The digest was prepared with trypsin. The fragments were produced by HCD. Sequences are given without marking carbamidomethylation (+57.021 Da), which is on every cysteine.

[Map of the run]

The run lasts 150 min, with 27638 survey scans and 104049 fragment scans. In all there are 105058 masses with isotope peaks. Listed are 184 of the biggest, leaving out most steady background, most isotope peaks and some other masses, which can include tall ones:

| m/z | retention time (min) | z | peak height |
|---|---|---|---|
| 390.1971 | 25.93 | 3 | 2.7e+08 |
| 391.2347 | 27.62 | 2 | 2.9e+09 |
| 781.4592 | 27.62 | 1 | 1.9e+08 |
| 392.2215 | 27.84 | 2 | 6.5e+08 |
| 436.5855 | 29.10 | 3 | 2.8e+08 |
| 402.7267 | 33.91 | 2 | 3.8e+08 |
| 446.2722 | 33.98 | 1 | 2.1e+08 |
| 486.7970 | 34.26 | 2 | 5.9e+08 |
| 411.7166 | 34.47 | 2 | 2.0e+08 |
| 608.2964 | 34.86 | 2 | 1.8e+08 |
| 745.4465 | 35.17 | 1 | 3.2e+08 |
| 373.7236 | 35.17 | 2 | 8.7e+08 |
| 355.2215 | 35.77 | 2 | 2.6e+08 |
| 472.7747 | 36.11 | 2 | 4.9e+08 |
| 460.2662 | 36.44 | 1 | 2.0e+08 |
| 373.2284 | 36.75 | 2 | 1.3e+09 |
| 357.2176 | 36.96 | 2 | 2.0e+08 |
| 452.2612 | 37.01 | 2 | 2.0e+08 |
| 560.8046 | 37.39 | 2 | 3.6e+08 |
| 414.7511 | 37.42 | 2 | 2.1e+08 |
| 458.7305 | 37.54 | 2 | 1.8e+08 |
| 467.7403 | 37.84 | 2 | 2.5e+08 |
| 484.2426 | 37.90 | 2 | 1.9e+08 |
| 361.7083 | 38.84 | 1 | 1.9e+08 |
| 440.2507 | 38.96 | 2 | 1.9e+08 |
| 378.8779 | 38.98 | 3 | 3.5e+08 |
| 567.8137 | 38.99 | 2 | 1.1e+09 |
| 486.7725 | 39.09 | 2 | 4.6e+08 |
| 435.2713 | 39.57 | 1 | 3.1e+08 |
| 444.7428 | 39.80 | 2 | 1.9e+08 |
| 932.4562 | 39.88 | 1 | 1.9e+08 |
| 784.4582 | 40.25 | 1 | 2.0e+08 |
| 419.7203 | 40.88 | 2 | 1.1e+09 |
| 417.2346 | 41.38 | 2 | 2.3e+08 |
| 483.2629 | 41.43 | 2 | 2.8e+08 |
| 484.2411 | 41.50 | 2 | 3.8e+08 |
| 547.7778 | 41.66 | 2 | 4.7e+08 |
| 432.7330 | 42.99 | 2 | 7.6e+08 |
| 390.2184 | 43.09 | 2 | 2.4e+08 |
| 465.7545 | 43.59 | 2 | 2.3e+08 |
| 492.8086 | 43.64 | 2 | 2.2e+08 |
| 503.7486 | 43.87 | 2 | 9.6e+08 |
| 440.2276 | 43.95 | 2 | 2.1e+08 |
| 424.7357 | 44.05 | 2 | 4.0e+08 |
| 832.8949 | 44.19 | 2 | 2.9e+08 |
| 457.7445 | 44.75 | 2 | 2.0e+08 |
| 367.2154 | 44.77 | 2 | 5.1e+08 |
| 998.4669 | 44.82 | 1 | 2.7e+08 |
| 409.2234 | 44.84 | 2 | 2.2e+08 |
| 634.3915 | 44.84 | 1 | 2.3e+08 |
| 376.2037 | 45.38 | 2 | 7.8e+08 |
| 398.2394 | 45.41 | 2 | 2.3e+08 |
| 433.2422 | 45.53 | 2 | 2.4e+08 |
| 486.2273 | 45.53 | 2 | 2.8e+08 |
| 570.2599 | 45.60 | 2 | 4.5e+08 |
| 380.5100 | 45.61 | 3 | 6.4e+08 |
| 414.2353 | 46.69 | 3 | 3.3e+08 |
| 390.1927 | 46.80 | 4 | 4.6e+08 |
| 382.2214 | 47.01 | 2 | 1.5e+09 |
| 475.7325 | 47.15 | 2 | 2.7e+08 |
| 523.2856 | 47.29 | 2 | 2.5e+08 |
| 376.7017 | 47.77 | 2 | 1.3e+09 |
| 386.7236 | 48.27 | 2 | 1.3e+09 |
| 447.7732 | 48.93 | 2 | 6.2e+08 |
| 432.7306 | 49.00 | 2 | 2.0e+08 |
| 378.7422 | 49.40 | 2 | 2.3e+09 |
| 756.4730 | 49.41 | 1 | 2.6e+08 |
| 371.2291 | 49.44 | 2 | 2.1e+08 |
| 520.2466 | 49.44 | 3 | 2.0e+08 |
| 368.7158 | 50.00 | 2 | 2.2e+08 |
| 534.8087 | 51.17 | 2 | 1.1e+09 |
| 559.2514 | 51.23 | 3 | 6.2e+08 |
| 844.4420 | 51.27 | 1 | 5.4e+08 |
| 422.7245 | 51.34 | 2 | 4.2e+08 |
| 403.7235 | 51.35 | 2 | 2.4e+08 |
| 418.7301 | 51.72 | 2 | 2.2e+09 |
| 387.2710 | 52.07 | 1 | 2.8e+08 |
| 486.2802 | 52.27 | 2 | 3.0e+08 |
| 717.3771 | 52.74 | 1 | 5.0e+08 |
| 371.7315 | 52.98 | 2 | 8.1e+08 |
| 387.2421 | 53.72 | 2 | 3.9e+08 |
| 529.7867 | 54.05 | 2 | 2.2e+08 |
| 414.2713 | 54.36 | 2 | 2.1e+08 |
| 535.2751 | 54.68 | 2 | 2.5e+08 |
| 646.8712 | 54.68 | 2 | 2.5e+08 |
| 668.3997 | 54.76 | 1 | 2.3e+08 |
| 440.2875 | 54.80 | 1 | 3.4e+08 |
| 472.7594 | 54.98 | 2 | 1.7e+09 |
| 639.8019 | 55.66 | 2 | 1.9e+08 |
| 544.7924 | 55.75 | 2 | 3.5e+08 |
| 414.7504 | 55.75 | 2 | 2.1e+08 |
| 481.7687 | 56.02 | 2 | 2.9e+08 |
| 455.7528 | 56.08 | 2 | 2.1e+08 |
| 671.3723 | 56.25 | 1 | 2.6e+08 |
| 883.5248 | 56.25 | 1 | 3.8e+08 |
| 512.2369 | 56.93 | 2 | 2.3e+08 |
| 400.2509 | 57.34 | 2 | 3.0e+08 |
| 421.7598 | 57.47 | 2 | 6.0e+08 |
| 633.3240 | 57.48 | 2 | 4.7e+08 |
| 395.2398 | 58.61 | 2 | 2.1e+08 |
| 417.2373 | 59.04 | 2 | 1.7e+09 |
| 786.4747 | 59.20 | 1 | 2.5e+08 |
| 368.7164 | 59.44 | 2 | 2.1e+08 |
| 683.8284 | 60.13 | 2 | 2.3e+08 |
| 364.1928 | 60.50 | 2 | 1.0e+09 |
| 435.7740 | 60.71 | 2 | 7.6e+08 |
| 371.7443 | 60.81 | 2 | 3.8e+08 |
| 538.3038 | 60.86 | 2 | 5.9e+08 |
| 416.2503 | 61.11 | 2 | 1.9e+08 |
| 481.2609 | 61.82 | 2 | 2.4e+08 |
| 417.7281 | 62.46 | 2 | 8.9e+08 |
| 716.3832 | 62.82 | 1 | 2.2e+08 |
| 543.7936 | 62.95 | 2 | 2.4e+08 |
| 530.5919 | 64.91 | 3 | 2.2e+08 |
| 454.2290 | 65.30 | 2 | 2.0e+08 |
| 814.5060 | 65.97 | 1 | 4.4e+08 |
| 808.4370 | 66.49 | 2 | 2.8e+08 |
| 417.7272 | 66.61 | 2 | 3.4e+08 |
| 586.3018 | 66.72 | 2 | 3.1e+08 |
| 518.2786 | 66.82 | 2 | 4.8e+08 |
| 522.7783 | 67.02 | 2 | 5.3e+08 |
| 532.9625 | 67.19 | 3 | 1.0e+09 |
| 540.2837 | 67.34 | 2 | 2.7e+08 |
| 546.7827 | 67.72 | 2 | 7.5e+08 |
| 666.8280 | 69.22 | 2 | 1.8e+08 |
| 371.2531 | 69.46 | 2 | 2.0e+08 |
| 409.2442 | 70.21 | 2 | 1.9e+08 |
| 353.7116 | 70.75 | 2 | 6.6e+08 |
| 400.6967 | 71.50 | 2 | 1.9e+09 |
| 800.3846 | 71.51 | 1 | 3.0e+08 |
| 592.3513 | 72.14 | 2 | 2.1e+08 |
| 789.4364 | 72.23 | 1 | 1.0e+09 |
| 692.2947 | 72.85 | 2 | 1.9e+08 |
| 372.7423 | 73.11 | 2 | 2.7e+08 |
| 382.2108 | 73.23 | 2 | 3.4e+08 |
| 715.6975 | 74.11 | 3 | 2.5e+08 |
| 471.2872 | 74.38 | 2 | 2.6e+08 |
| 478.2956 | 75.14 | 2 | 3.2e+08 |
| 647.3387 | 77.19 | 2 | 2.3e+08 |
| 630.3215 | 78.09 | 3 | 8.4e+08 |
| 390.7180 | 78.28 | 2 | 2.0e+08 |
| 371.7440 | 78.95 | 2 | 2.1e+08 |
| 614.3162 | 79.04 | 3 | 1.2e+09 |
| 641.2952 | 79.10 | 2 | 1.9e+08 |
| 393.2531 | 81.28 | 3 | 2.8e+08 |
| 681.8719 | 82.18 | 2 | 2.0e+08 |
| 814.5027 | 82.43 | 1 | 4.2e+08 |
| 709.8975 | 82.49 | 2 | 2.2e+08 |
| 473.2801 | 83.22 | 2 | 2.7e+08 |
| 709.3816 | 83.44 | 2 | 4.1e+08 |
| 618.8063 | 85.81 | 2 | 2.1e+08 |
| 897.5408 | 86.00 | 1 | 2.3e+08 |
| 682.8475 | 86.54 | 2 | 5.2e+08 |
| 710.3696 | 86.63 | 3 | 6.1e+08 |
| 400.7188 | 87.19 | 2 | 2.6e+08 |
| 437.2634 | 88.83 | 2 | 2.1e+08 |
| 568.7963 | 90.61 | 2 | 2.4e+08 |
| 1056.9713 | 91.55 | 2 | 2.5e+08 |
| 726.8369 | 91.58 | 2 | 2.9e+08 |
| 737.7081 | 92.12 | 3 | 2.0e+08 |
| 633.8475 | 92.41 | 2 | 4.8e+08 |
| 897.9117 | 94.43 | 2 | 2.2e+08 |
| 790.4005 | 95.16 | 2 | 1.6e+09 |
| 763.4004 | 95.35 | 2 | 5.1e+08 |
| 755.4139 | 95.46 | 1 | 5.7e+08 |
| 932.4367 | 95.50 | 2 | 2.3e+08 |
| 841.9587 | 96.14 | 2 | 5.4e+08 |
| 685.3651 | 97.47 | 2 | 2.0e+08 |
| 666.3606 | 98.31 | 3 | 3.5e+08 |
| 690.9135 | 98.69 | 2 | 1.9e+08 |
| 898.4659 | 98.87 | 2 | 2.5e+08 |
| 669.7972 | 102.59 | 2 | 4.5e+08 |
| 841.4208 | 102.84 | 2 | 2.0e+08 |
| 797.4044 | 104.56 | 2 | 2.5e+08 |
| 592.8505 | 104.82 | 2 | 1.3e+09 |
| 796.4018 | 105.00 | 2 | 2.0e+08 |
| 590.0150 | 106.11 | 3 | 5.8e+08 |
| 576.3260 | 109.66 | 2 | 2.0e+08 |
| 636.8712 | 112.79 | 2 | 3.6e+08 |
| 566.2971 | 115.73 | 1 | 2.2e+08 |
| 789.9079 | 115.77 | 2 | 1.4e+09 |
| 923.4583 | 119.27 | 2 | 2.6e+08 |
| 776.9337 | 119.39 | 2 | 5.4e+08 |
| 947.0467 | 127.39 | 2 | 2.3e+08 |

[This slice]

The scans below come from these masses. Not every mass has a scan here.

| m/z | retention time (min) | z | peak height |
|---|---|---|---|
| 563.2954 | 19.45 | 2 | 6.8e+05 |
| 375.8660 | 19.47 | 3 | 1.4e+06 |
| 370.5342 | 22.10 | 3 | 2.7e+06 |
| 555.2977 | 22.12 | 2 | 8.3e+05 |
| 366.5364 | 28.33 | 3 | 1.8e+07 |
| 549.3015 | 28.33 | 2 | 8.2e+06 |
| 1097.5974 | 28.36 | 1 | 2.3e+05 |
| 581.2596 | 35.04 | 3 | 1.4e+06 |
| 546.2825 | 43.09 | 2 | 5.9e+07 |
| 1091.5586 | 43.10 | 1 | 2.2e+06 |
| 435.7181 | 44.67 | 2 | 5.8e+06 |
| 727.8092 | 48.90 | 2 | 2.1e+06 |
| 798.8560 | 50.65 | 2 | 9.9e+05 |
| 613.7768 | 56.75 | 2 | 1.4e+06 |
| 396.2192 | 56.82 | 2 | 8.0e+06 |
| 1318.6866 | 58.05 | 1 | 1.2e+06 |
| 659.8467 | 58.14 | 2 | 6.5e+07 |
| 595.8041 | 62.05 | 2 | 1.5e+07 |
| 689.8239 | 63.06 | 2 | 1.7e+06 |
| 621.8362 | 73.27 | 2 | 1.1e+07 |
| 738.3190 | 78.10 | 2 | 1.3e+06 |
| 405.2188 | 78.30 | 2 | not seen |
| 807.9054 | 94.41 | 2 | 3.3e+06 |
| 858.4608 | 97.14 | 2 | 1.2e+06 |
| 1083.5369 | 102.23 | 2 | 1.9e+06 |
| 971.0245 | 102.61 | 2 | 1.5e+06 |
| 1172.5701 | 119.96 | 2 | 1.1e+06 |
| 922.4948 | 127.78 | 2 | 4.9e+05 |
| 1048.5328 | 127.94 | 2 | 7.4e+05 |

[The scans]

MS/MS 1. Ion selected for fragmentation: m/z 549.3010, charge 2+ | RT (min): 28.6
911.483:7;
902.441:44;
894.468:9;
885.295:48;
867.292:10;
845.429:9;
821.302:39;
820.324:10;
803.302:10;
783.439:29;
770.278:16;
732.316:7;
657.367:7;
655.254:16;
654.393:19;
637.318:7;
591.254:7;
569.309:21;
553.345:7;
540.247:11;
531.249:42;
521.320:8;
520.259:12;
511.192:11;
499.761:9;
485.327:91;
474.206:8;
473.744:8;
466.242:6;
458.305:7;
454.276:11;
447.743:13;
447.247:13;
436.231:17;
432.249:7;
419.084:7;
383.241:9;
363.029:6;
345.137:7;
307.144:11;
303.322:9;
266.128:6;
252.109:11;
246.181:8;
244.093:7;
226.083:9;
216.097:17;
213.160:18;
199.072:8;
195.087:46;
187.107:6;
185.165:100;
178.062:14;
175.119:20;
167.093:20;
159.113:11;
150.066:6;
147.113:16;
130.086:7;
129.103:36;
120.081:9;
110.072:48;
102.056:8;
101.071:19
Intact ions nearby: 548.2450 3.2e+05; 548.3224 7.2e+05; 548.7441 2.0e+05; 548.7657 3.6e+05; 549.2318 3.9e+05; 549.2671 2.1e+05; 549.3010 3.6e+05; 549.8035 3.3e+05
Peptide: VSQETVAHVK
Confidence: 99%
Fragment assignments: 101.071 -> immonium Q | 102.056 -> immonium E | 110.072 -> immonium H | 129.103 -> y1-H2O | 130.086 -> y1-NH3 | 147.113 -> y1 | 159.113 -> a2 | 187.107 -> b2 | 246.181 -> y2 | 345.137 -> int(SQE) | 383.241 -> y3 | 447.247 -> y8-H2O²⁺ | 447.743 -> y8-NH3²⁺ | 454.276 -> y4 | 499.761 -> y9²⁺ | 553.345 -> y5 | 654.393 -> y6 | 783.439 -> y7 | 894.468 -> y8-NH3 | 911.483 -> y8

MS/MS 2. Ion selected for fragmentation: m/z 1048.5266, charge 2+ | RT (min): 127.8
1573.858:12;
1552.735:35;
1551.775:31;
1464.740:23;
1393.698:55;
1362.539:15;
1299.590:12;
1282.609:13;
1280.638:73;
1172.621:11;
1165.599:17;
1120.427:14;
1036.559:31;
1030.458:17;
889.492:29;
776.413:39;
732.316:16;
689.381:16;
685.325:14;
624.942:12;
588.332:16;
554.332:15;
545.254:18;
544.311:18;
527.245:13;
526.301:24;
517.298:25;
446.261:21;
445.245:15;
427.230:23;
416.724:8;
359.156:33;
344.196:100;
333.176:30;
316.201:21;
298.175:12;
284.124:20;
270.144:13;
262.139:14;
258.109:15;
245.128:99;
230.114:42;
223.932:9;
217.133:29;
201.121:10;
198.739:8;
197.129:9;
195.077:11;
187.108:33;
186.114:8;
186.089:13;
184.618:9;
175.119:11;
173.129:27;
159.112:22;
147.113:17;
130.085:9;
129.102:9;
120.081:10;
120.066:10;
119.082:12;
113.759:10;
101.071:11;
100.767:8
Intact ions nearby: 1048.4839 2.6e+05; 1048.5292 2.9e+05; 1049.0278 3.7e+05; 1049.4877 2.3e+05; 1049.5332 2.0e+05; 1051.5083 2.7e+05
Peptide: SVTQESALDEFLSTAALADK
Confidence: 99%
Fragment assignments: 101.071 -> immonium Q | 120.081 -> immonium F | 129.102 -> y1-H2O | 130.085 -> y1-NH3 | 147.113 -> y1 | 159.112 -> a2 | 173.129 -> int(VT-CO) | 187.108 -> b2 | 201.121 -> int(VT) | 230.114 -> int(TQ) | 258.109 -> int(QE) | 262.139 -> y2 | 270.144 -> b3-H2O | 333.176 -> y3 | 359.156 -> int(TQE) | 446.261 -> y4 | 517.298 -> y5 | 527.245 -> b5-H2O | 545.254 -> b5 | 588.332 -> y6 | 685.325 -> b7-H2O | 689.381 -> y7 | 776.413 -> y8 | 889.492 -> y9 | 1036.559 -> y10 | 1165.599 -> y11 | 1280.638 -> y12 | 1393.698 -> y13 | 1464.740 -> y14 | 1551.775 -> y15

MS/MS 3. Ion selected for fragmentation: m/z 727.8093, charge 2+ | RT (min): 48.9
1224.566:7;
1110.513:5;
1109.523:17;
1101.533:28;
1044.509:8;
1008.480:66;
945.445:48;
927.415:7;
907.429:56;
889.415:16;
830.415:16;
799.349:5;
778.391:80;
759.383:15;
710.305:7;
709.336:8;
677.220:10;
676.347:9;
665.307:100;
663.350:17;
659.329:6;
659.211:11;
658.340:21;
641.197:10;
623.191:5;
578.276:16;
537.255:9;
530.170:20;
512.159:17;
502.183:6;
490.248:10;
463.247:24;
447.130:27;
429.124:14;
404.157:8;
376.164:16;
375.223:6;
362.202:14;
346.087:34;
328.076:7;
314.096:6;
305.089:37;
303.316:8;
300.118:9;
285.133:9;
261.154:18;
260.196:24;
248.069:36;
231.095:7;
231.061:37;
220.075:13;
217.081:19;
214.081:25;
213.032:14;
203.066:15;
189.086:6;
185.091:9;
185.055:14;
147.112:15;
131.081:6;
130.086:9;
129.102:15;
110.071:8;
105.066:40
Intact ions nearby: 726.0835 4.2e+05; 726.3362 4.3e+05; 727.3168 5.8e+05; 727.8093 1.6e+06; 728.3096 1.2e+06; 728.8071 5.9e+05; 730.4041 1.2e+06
Peptide: DDDTTEISDTTGGK
Confidence: 99%
Fragment assignments: 129.102 -> y1-H2O | 130.086 -> y1-NH3 | 147.112 -> y1 | 189.086 -> int(DT-CO) | 203.066 -> a2 | 217.081 -> int(DT) | 231.061 -> b2 | 231.095 -> int(TE) | 261.154 -> y3 | 328.076 -> b3-H2O | 346.087 -> b3 | 362.202 -> y4 | 429.124 -> b4-H2O | 447.130 -> b4 | 463.247 -> y5 | 530.170 -> b5-H2O | 578.276 -> y6 | 659.211 -> b6-H2O | 665.307 -> y7 | 677.220 -> b6 | 778.391 -> y8 | 889.415 -> y9-H2O | 907.429 -> y9 | 1008.480 -> y10 | 1109.523 -> y11 | 1224.566 -> y12

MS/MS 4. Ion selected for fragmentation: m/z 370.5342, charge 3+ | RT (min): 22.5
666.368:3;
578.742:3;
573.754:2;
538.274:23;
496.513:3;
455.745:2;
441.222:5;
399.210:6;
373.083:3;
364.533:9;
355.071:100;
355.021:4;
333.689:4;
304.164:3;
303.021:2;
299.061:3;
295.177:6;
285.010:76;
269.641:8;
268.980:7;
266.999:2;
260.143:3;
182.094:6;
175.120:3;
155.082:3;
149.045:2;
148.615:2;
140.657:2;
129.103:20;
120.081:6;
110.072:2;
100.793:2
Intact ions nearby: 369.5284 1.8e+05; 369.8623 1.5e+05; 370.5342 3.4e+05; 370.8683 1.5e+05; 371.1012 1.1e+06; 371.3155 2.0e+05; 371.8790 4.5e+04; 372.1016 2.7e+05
Peptide: QAIMKPHER
Confidence: 99%
Fragment assignments: 110.072 -> immonium H | 175.120 -> y1 | 182.094 -> b2-H2O | 269.641 -> y4²⁺ | 295.177 -> b3-H2O | 304.164 -> y2 | 333.689 -> y5²⁺ | 364.533 -> prec-H2O³⁺ | 399.210 -> y6²⁺ | 441.222 -> y3 | 455.745 -> y7²⁺ | 538.274 -> y4 | 666.368 -> y5

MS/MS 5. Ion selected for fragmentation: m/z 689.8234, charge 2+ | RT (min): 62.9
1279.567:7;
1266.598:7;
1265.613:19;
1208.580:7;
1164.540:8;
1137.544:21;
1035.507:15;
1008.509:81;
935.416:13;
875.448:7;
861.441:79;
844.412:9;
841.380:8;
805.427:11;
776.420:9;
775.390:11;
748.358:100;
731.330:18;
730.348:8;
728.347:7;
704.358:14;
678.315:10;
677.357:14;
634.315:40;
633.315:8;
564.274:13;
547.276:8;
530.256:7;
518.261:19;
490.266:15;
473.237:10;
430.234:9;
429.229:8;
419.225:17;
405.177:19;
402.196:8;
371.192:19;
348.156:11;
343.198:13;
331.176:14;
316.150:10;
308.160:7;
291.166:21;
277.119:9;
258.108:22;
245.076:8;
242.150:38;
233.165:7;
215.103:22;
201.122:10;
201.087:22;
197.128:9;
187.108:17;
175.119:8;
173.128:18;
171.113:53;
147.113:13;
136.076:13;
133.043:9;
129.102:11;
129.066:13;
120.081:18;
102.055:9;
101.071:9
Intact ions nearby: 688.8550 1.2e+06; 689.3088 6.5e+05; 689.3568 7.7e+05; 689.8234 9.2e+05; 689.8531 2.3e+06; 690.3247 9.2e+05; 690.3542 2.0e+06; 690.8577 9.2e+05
Peptide: SLDQCAASLEER
Confidence: 90%
Fragment assignments: 101.071 -> immonium Q | 102.055 -> immonium E | 133.043 -> immonium C(cam) | 173.128 -> a2 | 175.119 -> y1 | 201.122 -> b2 | 316.150 -> b3 | 633.315 -> y5 | 704.358 -> y6 | 775.390 -> y7 | 935.416 -> y8

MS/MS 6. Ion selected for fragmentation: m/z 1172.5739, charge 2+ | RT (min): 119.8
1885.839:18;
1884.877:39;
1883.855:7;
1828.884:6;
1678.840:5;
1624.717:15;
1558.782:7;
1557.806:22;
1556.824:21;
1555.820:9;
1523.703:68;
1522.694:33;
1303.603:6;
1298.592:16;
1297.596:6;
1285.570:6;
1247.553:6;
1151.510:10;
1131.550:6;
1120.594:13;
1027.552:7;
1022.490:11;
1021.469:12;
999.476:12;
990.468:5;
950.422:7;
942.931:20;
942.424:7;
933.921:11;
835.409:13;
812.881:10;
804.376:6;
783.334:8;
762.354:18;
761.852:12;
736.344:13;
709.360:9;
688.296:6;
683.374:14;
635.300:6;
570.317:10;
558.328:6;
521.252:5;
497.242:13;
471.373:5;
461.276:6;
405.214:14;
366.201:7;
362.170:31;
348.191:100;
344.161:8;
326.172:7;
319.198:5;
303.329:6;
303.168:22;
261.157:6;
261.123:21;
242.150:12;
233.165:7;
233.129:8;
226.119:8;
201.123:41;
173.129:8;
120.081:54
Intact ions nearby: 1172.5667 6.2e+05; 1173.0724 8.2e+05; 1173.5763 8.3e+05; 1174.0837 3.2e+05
Peptide: SLFLPYTPQFEADVTNSDTAK
Confidence: 99%
Fragment assignments: 120.081 -> immonium F | 173.129 -> a2 | 201.123 -> b2 | 319.198 -> y3 | 344.161 -> int(PYT-H2O) | 348.191 -> b3 | 362.170 -> int(PYT) | 461.276 -> b4 | 521.252 -> y5 | 558.328 -> b5 | 635.300 -> y6 | 688.296 -> int(PQFEAD) | 736.344 -> y7 | 761.852 -> y14²⁺ | 762.354 -> y14²⁺ iso1 | 835.409 -> y8 | 933.921 -> y17-NH3²⁺ | 942.424 -> y17²⁺ | 990.468 -> y18-NH3²⁺ | 1021.469 -> y10 | 1297.596 -> y12 | 1522.694 -> y14 | 1883.855 -> y17

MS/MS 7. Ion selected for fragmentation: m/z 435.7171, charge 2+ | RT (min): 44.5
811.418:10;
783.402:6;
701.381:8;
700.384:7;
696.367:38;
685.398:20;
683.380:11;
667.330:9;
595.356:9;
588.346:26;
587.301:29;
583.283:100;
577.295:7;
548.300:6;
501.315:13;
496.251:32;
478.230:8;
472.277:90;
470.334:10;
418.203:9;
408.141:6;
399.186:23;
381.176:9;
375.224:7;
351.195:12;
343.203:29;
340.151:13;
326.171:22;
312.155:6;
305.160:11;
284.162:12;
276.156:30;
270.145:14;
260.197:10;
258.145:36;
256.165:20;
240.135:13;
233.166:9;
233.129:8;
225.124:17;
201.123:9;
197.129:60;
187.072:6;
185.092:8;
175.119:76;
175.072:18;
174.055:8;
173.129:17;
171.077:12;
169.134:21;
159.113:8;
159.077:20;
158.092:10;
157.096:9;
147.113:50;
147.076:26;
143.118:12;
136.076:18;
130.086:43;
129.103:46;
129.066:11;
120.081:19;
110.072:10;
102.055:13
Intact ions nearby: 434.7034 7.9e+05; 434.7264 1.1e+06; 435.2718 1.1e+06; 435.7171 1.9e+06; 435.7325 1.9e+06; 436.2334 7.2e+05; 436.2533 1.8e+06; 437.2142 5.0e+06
Peptide: SSLSSSFR
Confidence: 99%
Fragment assignments: 120.081 -> immonium F | 147.076 -> a2 | 158.092 -> y1-NH3 | 175.072 -> b2 | 175.119 -> y1 | 270.145 -> b3-H2O | 305.160 -> y2-NH3 | 496.251 -> y4 | 583.283 -> y5 | 696.367 -> y6 | 783.402 -> y7

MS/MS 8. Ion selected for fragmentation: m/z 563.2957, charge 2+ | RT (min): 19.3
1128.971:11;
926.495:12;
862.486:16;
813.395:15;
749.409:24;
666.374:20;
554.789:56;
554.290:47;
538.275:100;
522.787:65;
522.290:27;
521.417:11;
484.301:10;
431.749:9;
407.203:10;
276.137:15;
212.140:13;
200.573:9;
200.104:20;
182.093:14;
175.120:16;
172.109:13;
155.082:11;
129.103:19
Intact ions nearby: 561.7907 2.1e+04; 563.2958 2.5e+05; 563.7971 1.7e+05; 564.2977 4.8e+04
Against scan 4, the neutral mass is about 16.00 Da heavier. Shared peaks include scan 4's y1, y4 and y5. Moved by the same mass, divided by the ion's charge: that scan's y6²⁺ to 407.203.
Peptide: QAIM(+15.99)KPHER
Confidence: 99%
Fragment assignments: 172.109 -> a2 | 175.120 -> y1 | 182.093 -> b2-H2O | 200.104 -> b2 | 276.137 -> int(M(+15.99)K) | 407.203 -> y6²⁺ | 538.275 -> y4 | 554.290 -> prec-H2O²⁺ | 554.789 -> prec-NH3²⁺ | 666.374 -> y5 | 749.409 -> y6-CH4SO | 813.395 -> y6 | 926.495 -> y7

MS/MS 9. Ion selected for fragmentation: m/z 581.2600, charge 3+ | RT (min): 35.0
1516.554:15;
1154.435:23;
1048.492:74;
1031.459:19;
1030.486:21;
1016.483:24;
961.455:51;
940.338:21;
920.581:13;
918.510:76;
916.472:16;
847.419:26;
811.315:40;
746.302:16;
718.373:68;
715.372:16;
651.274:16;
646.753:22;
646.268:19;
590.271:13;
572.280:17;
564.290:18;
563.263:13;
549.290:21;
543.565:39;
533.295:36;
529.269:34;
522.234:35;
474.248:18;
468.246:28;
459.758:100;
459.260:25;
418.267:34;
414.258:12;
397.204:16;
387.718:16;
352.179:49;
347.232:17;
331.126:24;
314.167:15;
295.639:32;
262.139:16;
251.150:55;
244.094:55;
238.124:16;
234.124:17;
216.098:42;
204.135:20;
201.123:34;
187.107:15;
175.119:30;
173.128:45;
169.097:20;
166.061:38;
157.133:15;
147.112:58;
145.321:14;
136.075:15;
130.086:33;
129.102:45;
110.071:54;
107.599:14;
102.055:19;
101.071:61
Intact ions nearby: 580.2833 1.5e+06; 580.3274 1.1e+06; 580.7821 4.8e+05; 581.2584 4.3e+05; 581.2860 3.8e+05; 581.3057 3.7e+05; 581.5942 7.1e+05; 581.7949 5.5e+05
Peptide: IHVTHDVECESCAGK
Confidence: 99%
Fragment assignments: 102.055 -> immonium E | 110.071 -> immonium H | 129.102 -> y1-H2O | 130.086 -> y1-NH3 | 147.112 -> y1 | 187.107 -> y2-NH3 | 204.135 -> y2 | 251.150 -> b2 | 352.179 -> b6²⁺ | 522.234 -> y5 | 543.565 -> y14³⁺ | 646.268 -> y11²⁺ | 651.274 -> y6 | 746.302 -> y13²⁺ | 811.315 -> y7 | 940.338 -> y8 | 1154.435 -> y10

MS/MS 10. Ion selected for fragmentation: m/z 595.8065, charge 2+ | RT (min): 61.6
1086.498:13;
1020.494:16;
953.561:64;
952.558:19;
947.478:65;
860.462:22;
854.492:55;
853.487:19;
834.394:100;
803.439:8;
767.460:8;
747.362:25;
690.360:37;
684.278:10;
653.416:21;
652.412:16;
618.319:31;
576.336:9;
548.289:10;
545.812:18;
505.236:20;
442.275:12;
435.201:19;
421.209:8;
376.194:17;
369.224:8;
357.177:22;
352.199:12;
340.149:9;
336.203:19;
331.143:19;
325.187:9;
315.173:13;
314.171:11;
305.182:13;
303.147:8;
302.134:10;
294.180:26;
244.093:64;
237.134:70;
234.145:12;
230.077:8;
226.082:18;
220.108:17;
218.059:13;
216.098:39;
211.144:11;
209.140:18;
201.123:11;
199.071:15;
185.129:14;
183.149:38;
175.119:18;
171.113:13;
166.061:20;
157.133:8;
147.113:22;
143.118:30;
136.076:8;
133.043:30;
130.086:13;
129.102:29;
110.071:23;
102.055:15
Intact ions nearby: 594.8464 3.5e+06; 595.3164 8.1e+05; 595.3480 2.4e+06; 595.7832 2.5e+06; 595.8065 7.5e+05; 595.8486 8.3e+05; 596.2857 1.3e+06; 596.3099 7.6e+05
Peptide: AVCGIAAICQK
Confidence: 99%
Fragment assignments: 129.102 -> y1-H2O | 130.086 -> y1-NH3 | 133.043 -> immonium C(cam) | 143.118 -> a2 | 147.113 -> y1 | 171.113 -> b2 | 303.147 -> a3 | 331.143 -> b3 | 435.201 -> y3 | 548.289 -> y4 | 690.360 -> y6 | 803.439 -> y7 | 860.462 -> y8 | 1020.494 -> y9

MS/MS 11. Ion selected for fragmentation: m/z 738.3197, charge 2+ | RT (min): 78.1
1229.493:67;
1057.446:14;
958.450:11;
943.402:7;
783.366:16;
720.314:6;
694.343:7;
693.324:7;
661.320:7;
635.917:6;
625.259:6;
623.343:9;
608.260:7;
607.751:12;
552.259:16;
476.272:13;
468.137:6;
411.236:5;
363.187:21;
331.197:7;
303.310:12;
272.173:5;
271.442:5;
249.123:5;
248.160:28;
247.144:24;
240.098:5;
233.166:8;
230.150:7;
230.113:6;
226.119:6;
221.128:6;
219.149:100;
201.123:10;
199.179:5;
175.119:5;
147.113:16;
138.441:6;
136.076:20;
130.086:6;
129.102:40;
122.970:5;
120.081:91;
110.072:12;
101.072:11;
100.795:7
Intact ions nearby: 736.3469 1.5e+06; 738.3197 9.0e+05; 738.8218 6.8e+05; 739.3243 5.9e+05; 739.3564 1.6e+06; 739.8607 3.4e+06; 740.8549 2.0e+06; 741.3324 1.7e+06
Peptide: FVGDNCCFIDTK
Confidence: 99%
Fragment assignments: 120.081 -> immonium F | 129.102 -> y1-H2O | 130.086 -> y1-NH3 | 147.113 -> y1 | 219.149 -> a2 | 230.150 -> y2-H2O | 247.144 -> b2 | 248.160 -> y2 | 363.187 -> y3 | 468.137 -> int(CCF) | 476.272 -> y4 | 623.343 -> y5 | 783.366 -> y6 | 943.402 -> y7 | 1057.446 -> y8 | 1229.493 -> y10

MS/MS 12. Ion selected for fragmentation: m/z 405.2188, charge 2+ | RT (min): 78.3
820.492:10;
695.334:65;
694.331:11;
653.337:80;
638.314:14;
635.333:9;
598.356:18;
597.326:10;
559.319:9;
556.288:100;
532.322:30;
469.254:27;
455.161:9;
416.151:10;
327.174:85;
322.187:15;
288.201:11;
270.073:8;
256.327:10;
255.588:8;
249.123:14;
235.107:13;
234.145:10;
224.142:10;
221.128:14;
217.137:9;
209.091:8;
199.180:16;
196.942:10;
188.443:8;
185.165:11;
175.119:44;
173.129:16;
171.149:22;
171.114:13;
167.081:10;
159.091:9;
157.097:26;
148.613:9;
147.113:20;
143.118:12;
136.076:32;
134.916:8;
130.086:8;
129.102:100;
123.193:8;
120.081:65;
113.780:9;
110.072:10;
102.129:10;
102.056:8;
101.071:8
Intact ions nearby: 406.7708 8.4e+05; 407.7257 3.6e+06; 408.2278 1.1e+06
Peptide: GVPSFFR
Confidence: 80%
Fragment assignments: 120.081 -> immonium F | 129.102 -> a2 | 157.097 -> b2 | 175.119 -> y1 | 235.107 -> int(SF) | 322.187 -> y2 | 327.174 -> y5²⁺ | 469.254 -> y3 | 556.288 -> y4 | 635.333 -> y5-H2O | 653.337 -> y5

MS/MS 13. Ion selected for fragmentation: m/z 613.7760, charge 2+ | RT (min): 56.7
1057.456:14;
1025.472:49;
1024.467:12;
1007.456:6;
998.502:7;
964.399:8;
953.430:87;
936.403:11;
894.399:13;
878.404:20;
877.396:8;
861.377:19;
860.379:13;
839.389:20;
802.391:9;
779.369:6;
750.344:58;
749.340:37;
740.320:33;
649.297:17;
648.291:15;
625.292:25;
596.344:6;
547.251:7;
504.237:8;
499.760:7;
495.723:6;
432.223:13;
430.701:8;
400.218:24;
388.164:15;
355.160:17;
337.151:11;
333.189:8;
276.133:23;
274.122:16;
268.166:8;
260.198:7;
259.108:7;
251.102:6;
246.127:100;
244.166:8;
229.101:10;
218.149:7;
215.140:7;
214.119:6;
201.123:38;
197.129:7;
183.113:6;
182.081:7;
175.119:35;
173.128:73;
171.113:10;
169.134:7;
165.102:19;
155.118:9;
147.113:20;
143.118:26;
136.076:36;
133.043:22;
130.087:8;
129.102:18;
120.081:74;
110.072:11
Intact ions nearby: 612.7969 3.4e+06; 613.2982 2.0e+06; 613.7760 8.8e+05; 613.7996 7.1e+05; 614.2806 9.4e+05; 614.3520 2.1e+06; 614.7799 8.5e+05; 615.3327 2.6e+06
Peptide: CINVDYESAR
Confidence: 99%
Fragment assignments: 133.043 -> a1 | 136.076 -> immonium Y | 175.119 -> y1 | 246.127 -> a2 | 274.122 -> b2 | 333.189 -> y3 | 388.164 -> b3 | 625.292 -> y5 | 740.320 -> y6 | 839.389 -> y7 | 936.403 -> y8-NH3 | 953.430 -> y8
Probable co-eluting peptide: SIFQTTDQER (2+, m/z 612.80): 201.123 -> b2 | 648.291 -> y5 | 749.340 -> y6 | 877.396 -> y7 | 1024.467 -> y8

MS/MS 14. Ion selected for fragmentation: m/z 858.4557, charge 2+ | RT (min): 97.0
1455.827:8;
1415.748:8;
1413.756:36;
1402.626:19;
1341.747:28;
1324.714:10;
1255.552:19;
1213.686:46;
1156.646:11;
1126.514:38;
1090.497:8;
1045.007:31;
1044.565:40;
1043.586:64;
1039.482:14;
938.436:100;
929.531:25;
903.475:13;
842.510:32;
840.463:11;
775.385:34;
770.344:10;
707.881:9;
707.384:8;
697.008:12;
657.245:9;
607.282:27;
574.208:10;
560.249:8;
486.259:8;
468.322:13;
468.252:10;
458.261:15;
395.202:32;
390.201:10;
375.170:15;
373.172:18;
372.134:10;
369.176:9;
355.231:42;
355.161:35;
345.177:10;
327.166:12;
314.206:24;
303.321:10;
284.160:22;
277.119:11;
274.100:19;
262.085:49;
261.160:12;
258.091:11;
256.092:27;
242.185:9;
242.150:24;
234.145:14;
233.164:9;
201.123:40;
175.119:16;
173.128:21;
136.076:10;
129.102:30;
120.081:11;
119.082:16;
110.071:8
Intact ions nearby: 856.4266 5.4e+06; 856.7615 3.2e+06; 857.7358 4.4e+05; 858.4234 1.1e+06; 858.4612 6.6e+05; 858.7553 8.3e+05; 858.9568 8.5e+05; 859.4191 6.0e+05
Peptide: TCIQGINSPLSSVALR
Confidence: 99%
Fragment assignments: 175.119 -> y1 | 262.085 -> b2 | 345.177 -> int(SSVA) | 375.170 -> b3 | 560.249 -> b5 | 770.344 -> b7-NH3 | 842.510 -> y8 | 929.531 -> y9 | 1043.586 -> y10 | 1213.686 -> y12 | 1324.714 -> y13-NH3 | 1341.747 -> y13

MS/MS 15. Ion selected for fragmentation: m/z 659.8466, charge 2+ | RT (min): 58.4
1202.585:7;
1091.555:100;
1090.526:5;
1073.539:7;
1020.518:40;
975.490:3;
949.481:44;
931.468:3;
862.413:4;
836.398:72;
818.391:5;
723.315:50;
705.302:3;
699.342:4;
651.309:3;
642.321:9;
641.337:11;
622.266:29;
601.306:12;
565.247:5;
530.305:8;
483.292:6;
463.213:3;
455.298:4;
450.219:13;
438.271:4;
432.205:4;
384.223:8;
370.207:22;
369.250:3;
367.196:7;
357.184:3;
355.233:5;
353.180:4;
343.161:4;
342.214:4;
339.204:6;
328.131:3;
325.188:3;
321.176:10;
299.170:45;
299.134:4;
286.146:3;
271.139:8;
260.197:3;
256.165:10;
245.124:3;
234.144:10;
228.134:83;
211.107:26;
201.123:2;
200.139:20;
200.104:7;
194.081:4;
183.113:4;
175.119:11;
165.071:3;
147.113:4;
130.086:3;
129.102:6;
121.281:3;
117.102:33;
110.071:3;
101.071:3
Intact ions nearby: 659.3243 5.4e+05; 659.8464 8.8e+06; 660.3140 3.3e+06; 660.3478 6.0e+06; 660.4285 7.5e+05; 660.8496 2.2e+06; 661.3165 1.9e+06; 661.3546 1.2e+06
Peptide: VQAAILTGDESSK
Confidence: 99%
Fragment assignments: 101.071 -> immonium Q | 129.102 -> y1-H2O | 130.086 -> y1-NH3 | 147.113 -> y1 | 200.104 -> int(QA) | 200.139 -> a2 | 211.107 -> b2-NH3 | 228.134 -> b2 | 234.144 -> y2 | 256.165 -> int(AAI) | 271.139 -> int(QAA) | 299.170 -> b3 | 321.176 -> y3 | 342.214 -> a4 | 353.180 -> b4-NH3 | 369.250 -> int(AAIL) | 370.207 -> b4 | 384.223 -> int(QAAI) | 432.205 -> y4-H2O | 450.219 -> y4 | 455.298 -> a5 | 483.292 -> b5 | 565.247 -> y5 | 601.306 -> y12-H2O²⁺ | 622.266 -> y6 | 705.302 -> y7-H2O | 723.315 -> y7 | 818.391 -> y8-H2O | 836.398 -> y8 | 931.468 -> y9-H2O | 949.481 -> y9 | 1020.518 -> y10 | 1073.539 -> y11-H2O | 1091.555 -> y11 | 1202.585 -> y12-NH3

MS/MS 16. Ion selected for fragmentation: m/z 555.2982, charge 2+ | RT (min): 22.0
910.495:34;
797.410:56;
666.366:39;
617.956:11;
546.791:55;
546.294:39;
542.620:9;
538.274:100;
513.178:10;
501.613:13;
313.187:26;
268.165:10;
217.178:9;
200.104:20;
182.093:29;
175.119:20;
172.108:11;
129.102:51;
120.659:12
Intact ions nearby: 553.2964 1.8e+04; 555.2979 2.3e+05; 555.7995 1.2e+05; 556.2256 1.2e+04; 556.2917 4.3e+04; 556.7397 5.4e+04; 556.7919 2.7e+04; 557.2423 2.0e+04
Same neutral mass as scan 4, at another charge and at about the same time. Shared peaks include that scan's y1, y4 and y5.
Peptide: QAIMKPHER
Confidence: 99%
Fragment assignments: 172.108 -> a2 | 175.119 -> y1 | 182.093 -> b2-H2O | 200.104 -> b2 | 313.187 -> b3 | 538.274 -> y4 | 546.294 -> prec-H2O²⁺ | 666.366 -> y5 | 797.410 -> y6 | 910.495 -> y7

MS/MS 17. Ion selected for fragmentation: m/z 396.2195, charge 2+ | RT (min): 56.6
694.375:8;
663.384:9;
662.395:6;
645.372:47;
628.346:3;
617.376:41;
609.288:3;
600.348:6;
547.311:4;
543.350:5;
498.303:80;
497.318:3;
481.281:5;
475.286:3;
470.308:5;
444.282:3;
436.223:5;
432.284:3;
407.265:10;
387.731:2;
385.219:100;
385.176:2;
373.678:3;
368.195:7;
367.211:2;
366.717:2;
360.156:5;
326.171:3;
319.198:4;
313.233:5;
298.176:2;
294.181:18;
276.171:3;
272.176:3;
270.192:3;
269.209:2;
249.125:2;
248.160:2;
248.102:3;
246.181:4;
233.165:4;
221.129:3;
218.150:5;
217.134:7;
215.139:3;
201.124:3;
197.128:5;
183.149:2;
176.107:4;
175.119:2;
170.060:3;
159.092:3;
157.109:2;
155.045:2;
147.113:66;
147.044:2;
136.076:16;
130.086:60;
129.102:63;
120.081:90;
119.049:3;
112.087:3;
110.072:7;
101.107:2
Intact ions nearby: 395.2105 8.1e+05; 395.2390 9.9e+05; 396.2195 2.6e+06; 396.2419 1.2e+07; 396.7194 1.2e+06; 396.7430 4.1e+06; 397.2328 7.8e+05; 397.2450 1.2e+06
Peptide: PFDITAK
Confidence: 99%
Fragment assignments: 101.107 -> immonium K | 120.081 -> immonium F | 129.102 -> y1-H2O | 130.086 -> y1-NH3 | 147.113 -> y1 | 201.124 -> y2-NH3 | 217.134 -> a2 | 218.150 -> y2 | 319.198 -> y3 | 360.156 -> b3 | 432.284 -> y4 | 547.311 -> y5 | 694.375 -> y6

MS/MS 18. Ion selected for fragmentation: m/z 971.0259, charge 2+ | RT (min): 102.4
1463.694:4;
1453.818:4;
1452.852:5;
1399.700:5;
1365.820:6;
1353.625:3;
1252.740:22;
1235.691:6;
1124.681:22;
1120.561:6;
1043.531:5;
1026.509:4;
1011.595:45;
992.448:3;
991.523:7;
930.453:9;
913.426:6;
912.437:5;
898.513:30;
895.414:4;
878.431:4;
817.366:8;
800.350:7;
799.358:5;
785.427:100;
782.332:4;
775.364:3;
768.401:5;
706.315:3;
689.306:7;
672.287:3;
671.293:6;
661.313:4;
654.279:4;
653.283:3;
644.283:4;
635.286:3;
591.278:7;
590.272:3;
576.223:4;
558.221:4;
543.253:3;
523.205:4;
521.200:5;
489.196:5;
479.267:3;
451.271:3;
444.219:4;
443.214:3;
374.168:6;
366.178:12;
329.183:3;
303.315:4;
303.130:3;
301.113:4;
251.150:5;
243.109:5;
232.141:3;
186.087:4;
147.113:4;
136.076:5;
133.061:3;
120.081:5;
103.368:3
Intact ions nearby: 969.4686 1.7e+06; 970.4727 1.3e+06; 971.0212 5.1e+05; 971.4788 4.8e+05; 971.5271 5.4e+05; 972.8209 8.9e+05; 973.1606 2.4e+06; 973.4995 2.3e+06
Peptide: TSNADSLQIIIPQSQLGR
Confidence: 99%
Fragment assignments: 186.087 -> int(NA) | 232.141 -> y2 | 301.113 -> int(NAD) | 303.130 -> b3 | 329.183 -> int(SLQ) | 374.168 -> b4 | 489.196 -> b5 | 558.221 -> b6-H2O | 576.223 -> b6 | 661.313 -> a7 | 671.293 -> b7-H2O | 672.287 -> b7-NH3 | 689.306 -> b7 | 768.401 -> y7-NH3 | 785.427 -> y7 | 799.358 -> b8-H2O | 800.350 -> b8-NH3 | 817.366 -> b8 | 898.513 -> y8 | 912.437 -> b9-H2O | 913.426 -> b9-NH3 | 930.453 -> b9 | 1011.595 -> y9 | 1026.509 -> b10-NH3 | 1043.531 -> b10 | 1124.681 -> y10 | 1252.740 -> y11 | 1365.820 -> y12 | 1452.852 -> y13

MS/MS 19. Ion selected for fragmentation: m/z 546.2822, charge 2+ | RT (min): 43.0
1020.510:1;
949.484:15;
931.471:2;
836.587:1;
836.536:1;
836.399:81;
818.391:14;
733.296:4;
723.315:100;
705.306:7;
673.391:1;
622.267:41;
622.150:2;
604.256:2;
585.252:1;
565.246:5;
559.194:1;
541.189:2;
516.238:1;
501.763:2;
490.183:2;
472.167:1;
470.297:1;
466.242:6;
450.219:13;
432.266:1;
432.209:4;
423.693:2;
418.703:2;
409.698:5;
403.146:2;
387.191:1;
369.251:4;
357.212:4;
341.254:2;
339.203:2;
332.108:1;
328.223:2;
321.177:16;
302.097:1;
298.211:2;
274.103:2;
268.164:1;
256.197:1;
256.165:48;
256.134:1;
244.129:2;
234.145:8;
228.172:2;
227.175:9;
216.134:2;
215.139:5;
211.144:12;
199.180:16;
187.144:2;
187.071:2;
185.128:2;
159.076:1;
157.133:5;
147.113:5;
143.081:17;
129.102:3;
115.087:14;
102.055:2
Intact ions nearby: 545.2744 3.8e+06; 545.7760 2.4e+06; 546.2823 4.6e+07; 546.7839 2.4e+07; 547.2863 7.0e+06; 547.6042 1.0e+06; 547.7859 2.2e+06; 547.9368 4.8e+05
Compared with scan 15, the neutral mass is about 227.13 Da lighter. Shared peaks include that scan's y2, y3, y4, y5, y6, y7, y8 and y9. Moved by the same mass: scan 15's b4 to 143.081 (b2 here), b5 to 256.165 (b3 here).
Peptide: AAILTGDESSK
Confidence: 99%
Fragment assignments: 102.055 -> immonium E | 115.087 -> a2 | 129.102 -> y1-H2O | 143.081 -> b2 | 147.113 -> y1 | 157.133 -> int(AI-CO) | 159.076 -> int(TG) | 185.128 -> int(AI) | 187.144 -> int(LT-CO) | 199.180 -> int(IL-CO) | 215.139 -> int(LT) | 216.134 -> y2-H2O | 227.175 -> int(IL) | 228.172 -> a3 | 234.145 -> y2 | 256.165 -> b3 | 274.103 -> int(TGD) | 298.211 -> int(AIL) | 302.097 -> int(GDE) | 321.177 -> y3 | 328.223 -> int(ILT) | 332.108 -> int(DES) | 341.254 -> a4 | 369.251 -> b4 | 387.191 -> int(LTGD) | 403.146 -> int(TGDE) | 409.698 -> y8-H2O²⁺ | 418.703 -> y8²⁺ | 432.209 -> y4-H2O | 450.219 -> y4 | 466.242 -> y9-H2O²⁺ | 470.297 -> b5 | 501.763 -> y10-H2O²⁺ | 565.246 -> y5 | 604.256 -> y6-H2O | 622.267 -> y6 | 705.306 -> y7-H2O | 723.315 -> y7 | 818.391 -> y8-H2O | 836.399 -> y8 | 931.471 -> y9-H2O | 949.484 -> y9

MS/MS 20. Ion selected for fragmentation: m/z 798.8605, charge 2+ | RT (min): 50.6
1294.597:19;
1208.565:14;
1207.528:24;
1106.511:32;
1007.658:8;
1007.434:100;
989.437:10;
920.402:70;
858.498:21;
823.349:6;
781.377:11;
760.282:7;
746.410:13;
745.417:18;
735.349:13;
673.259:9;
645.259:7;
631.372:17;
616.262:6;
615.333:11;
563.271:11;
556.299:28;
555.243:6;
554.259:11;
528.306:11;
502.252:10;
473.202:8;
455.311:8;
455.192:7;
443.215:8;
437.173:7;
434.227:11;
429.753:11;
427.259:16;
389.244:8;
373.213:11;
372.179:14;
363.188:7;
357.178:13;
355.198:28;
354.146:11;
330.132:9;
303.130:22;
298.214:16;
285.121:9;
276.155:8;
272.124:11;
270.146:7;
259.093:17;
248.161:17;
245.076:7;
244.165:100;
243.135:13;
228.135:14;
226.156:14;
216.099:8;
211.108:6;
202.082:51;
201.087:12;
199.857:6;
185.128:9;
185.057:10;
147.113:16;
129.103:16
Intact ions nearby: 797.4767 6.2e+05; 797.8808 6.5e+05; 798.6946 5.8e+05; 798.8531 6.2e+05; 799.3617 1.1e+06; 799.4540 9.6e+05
Peptide: SNTSTVSPMEEADTK
Confidence: 99%
Fragment assignments: 129.103 -> y1-H2O | 147.113 -> y1 | 185.057 -> b2-NH3 | 202.082 -> b2 | 248.161 -> y2 | 285.121 -> b3-H2O | 303.130 -> b3 | 330.132 -> int(EEA) | 363.188 -> y3 | 434.227 -> y4 | 473.202 -> b5-H2O | 563.271 -> y5 | 823.349 -> y7 | 920.402 -> y8 | 989.437 -> y9-H2O | 1007.434 -> y9 | 1106.511 -> y10 | 1294.597 -> y12

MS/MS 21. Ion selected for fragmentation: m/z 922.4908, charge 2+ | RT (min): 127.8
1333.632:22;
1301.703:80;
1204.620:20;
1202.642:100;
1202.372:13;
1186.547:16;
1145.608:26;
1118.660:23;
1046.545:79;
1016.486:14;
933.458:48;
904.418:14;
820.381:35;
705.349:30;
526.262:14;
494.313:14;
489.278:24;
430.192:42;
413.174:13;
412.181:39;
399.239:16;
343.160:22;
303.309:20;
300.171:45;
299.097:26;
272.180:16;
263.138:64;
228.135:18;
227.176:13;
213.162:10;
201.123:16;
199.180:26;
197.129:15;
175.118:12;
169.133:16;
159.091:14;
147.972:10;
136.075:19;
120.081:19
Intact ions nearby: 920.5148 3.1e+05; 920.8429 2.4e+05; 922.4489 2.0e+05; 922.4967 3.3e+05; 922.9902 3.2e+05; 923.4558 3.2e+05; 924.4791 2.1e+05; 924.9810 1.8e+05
Peptide: INDSIVGVLLDTDNLSR
Confidence: 99%
Fragment assignments: 175.118 -> y1 | 199.180 -> int(LL-CO) | 201.123 -> int(SI) | 227.176 -> int(LL) | 228.135 -> b2 | 343.160 -> b3 | 412.181 -> b4-H2O | 430.192 -> b4 | 489.278 -> y4 | 705.349 -> y6 | 820.381 -> y7 | 933.458 -> y8 | 1046.545 -> y9 | 1145.608 -> y10 | 1202.642 -> y11 | 1301.703 -> y12

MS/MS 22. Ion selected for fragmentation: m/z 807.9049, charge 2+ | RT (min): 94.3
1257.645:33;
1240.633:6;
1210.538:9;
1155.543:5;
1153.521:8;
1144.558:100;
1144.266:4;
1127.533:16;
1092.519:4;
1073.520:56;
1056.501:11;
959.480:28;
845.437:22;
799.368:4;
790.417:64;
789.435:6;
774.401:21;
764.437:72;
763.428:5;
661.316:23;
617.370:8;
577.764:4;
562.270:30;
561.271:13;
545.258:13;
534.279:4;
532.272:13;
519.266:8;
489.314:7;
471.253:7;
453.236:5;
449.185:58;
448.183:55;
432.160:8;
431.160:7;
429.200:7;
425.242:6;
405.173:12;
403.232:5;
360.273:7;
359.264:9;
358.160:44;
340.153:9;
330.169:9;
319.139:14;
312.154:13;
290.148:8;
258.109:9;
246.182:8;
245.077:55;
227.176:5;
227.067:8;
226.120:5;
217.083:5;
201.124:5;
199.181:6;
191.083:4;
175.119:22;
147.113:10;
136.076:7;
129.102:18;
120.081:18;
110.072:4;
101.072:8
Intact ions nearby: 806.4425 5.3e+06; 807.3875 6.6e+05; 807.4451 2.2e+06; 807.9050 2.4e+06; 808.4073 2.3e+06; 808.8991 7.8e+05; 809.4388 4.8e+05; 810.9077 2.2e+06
Peptide: EDIIANNAIEEIDR
Confidence: 99%
Fragment assignments: 175.119 -> y1 | 199.181 -> int(II-CO) | 217.083 -> a2 | 227.067 -> b2-H2O | 227.176 -> int(II) | 245.077 -> b2 | 290.148 -> y2 | 330.169 -> a3 | 340.153 -> b3-H2O | 358.160 -> b3 | 403.232 -> y3 | 453.236 -> b4-H2O | 532.272 -> y4 | 661.316 -> y5 | 774.401 -> y6 | 845.437 -> y7 | 959.480 -> y8 | 1056.501 -> y9-NH3 | 1073.520 -> y9 | 1127.533 -> y10-NH3 | 1144.558 -> y10 | 1257.645 -> y11

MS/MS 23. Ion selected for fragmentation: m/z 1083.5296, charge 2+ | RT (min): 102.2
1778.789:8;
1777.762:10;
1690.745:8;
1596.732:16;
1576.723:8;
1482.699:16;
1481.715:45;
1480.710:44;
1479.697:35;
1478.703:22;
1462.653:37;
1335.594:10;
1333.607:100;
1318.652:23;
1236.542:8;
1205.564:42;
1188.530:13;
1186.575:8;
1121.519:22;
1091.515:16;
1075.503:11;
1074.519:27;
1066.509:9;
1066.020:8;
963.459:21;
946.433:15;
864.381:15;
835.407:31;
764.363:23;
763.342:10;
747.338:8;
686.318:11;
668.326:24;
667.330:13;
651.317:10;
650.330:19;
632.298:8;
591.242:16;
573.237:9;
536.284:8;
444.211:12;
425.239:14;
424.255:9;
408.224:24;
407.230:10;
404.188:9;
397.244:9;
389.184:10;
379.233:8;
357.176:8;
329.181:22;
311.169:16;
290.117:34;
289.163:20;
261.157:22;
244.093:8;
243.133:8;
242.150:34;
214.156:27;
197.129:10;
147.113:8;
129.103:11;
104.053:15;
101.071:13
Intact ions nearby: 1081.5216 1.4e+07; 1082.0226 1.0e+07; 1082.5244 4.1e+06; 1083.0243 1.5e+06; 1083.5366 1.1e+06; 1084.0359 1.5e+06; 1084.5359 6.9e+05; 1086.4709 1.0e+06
Peptide: QLSLQDYLNQQANNQFNK
Confidence: 99%
Fragment assignments: 101.071 -> a1 | 129.103 -> y1-H2O | 147.113 -> y1 | 214.156 -> a2 | 242.150 -> b2 | 244.093 -> int(QD) | 261.157 -> y2 | 311.169 -> b3-H2O | 329.181 -> b3 | 357.176 -> int(LQD) | 408.224 -> y3 | 424.255 -> b4-H2O | 425.239 -> b4-NH3 | 444.211 -> int(SLQD) | 536.284 -> y4 | 650.330 -> y5 | 651.317 -> y11-NH3²⁺ | 667.330 -> b6-H2O | 668.326 -> b6-NH3 | 747.338 -> y6-NH3 | 764.363 -> y6 | 835.407 -> y7 | 946.433 -> y8-NH3 | 963.459 -> y8 | 1074.519 -> prec-H2O²⁺ | 1091.515 -> y9 | 1186.575 -> b10-NH3 | 1188.530 -> y10-NH3 | 1205.564 -> y10 | 1318.652 -> y11 | 1481.715 -> y12 | 1596.732 -> y13

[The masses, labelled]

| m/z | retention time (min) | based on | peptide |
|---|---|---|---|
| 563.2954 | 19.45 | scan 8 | QAIM(+15.99)KPHER |
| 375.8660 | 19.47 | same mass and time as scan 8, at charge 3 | QAIM(+15.99)KPHER |
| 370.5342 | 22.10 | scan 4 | QAIMKPHER |
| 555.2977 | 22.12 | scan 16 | QAIMKPHER |
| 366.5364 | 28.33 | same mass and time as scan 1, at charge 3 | VSQETVAHVK |
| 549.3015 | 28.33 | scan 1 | VSQETVAHVK |
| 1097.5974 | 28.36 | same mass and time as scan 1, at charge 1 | VSQETVAHVK |
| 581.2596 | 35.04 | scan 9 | IHVTHDVECESCAGK |
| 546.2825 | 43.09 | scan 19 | AAILTGDESSK |
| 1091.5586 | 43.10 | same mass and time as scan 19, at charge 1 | AAILTGDESSK |
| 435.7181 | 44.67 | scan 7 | SSLSSSFR |
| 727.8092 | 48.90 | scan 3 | DDDTTEISDTTGGK |
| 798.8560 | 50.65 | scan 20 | SNTSTVSPMEEADTK |
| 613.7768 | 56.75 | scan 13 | CINVDYESAR |
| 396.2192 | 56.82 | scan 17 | PFDITAK |
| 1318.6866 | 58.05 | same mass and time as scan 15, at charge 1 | VQAAILTGDESSK |
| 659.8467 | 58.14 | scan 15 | VQAAILTGDESSK |
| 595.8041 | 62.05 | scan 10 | AVCGIAAICQK |
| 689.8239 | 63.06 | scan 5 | SLDQCAASLEER |
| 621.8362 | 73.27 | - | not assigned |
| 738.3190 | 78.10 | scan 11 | FVGDNCCFIDTK |
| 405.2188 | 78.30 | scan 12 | GVPSFFR (uncertain) |
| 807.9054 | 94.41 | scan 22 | EDIIANNAIEEIDR |
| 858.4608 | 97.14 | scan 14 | TCIQGINSPLSSVALR |
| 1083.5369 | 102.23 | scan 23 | QLSLQDYLNQQANNQFNK |
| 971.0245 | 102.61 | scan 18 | TSNADSLQIIIPQSQLGR |
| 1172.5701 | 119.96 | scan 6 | SLFLPYTPQFEADVTNSDTAK |
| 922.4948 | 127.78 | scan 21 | INDSIVGVLLDTDNLSR |
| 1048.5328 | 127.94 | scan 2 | SVTQESALDEFLSTAALADK |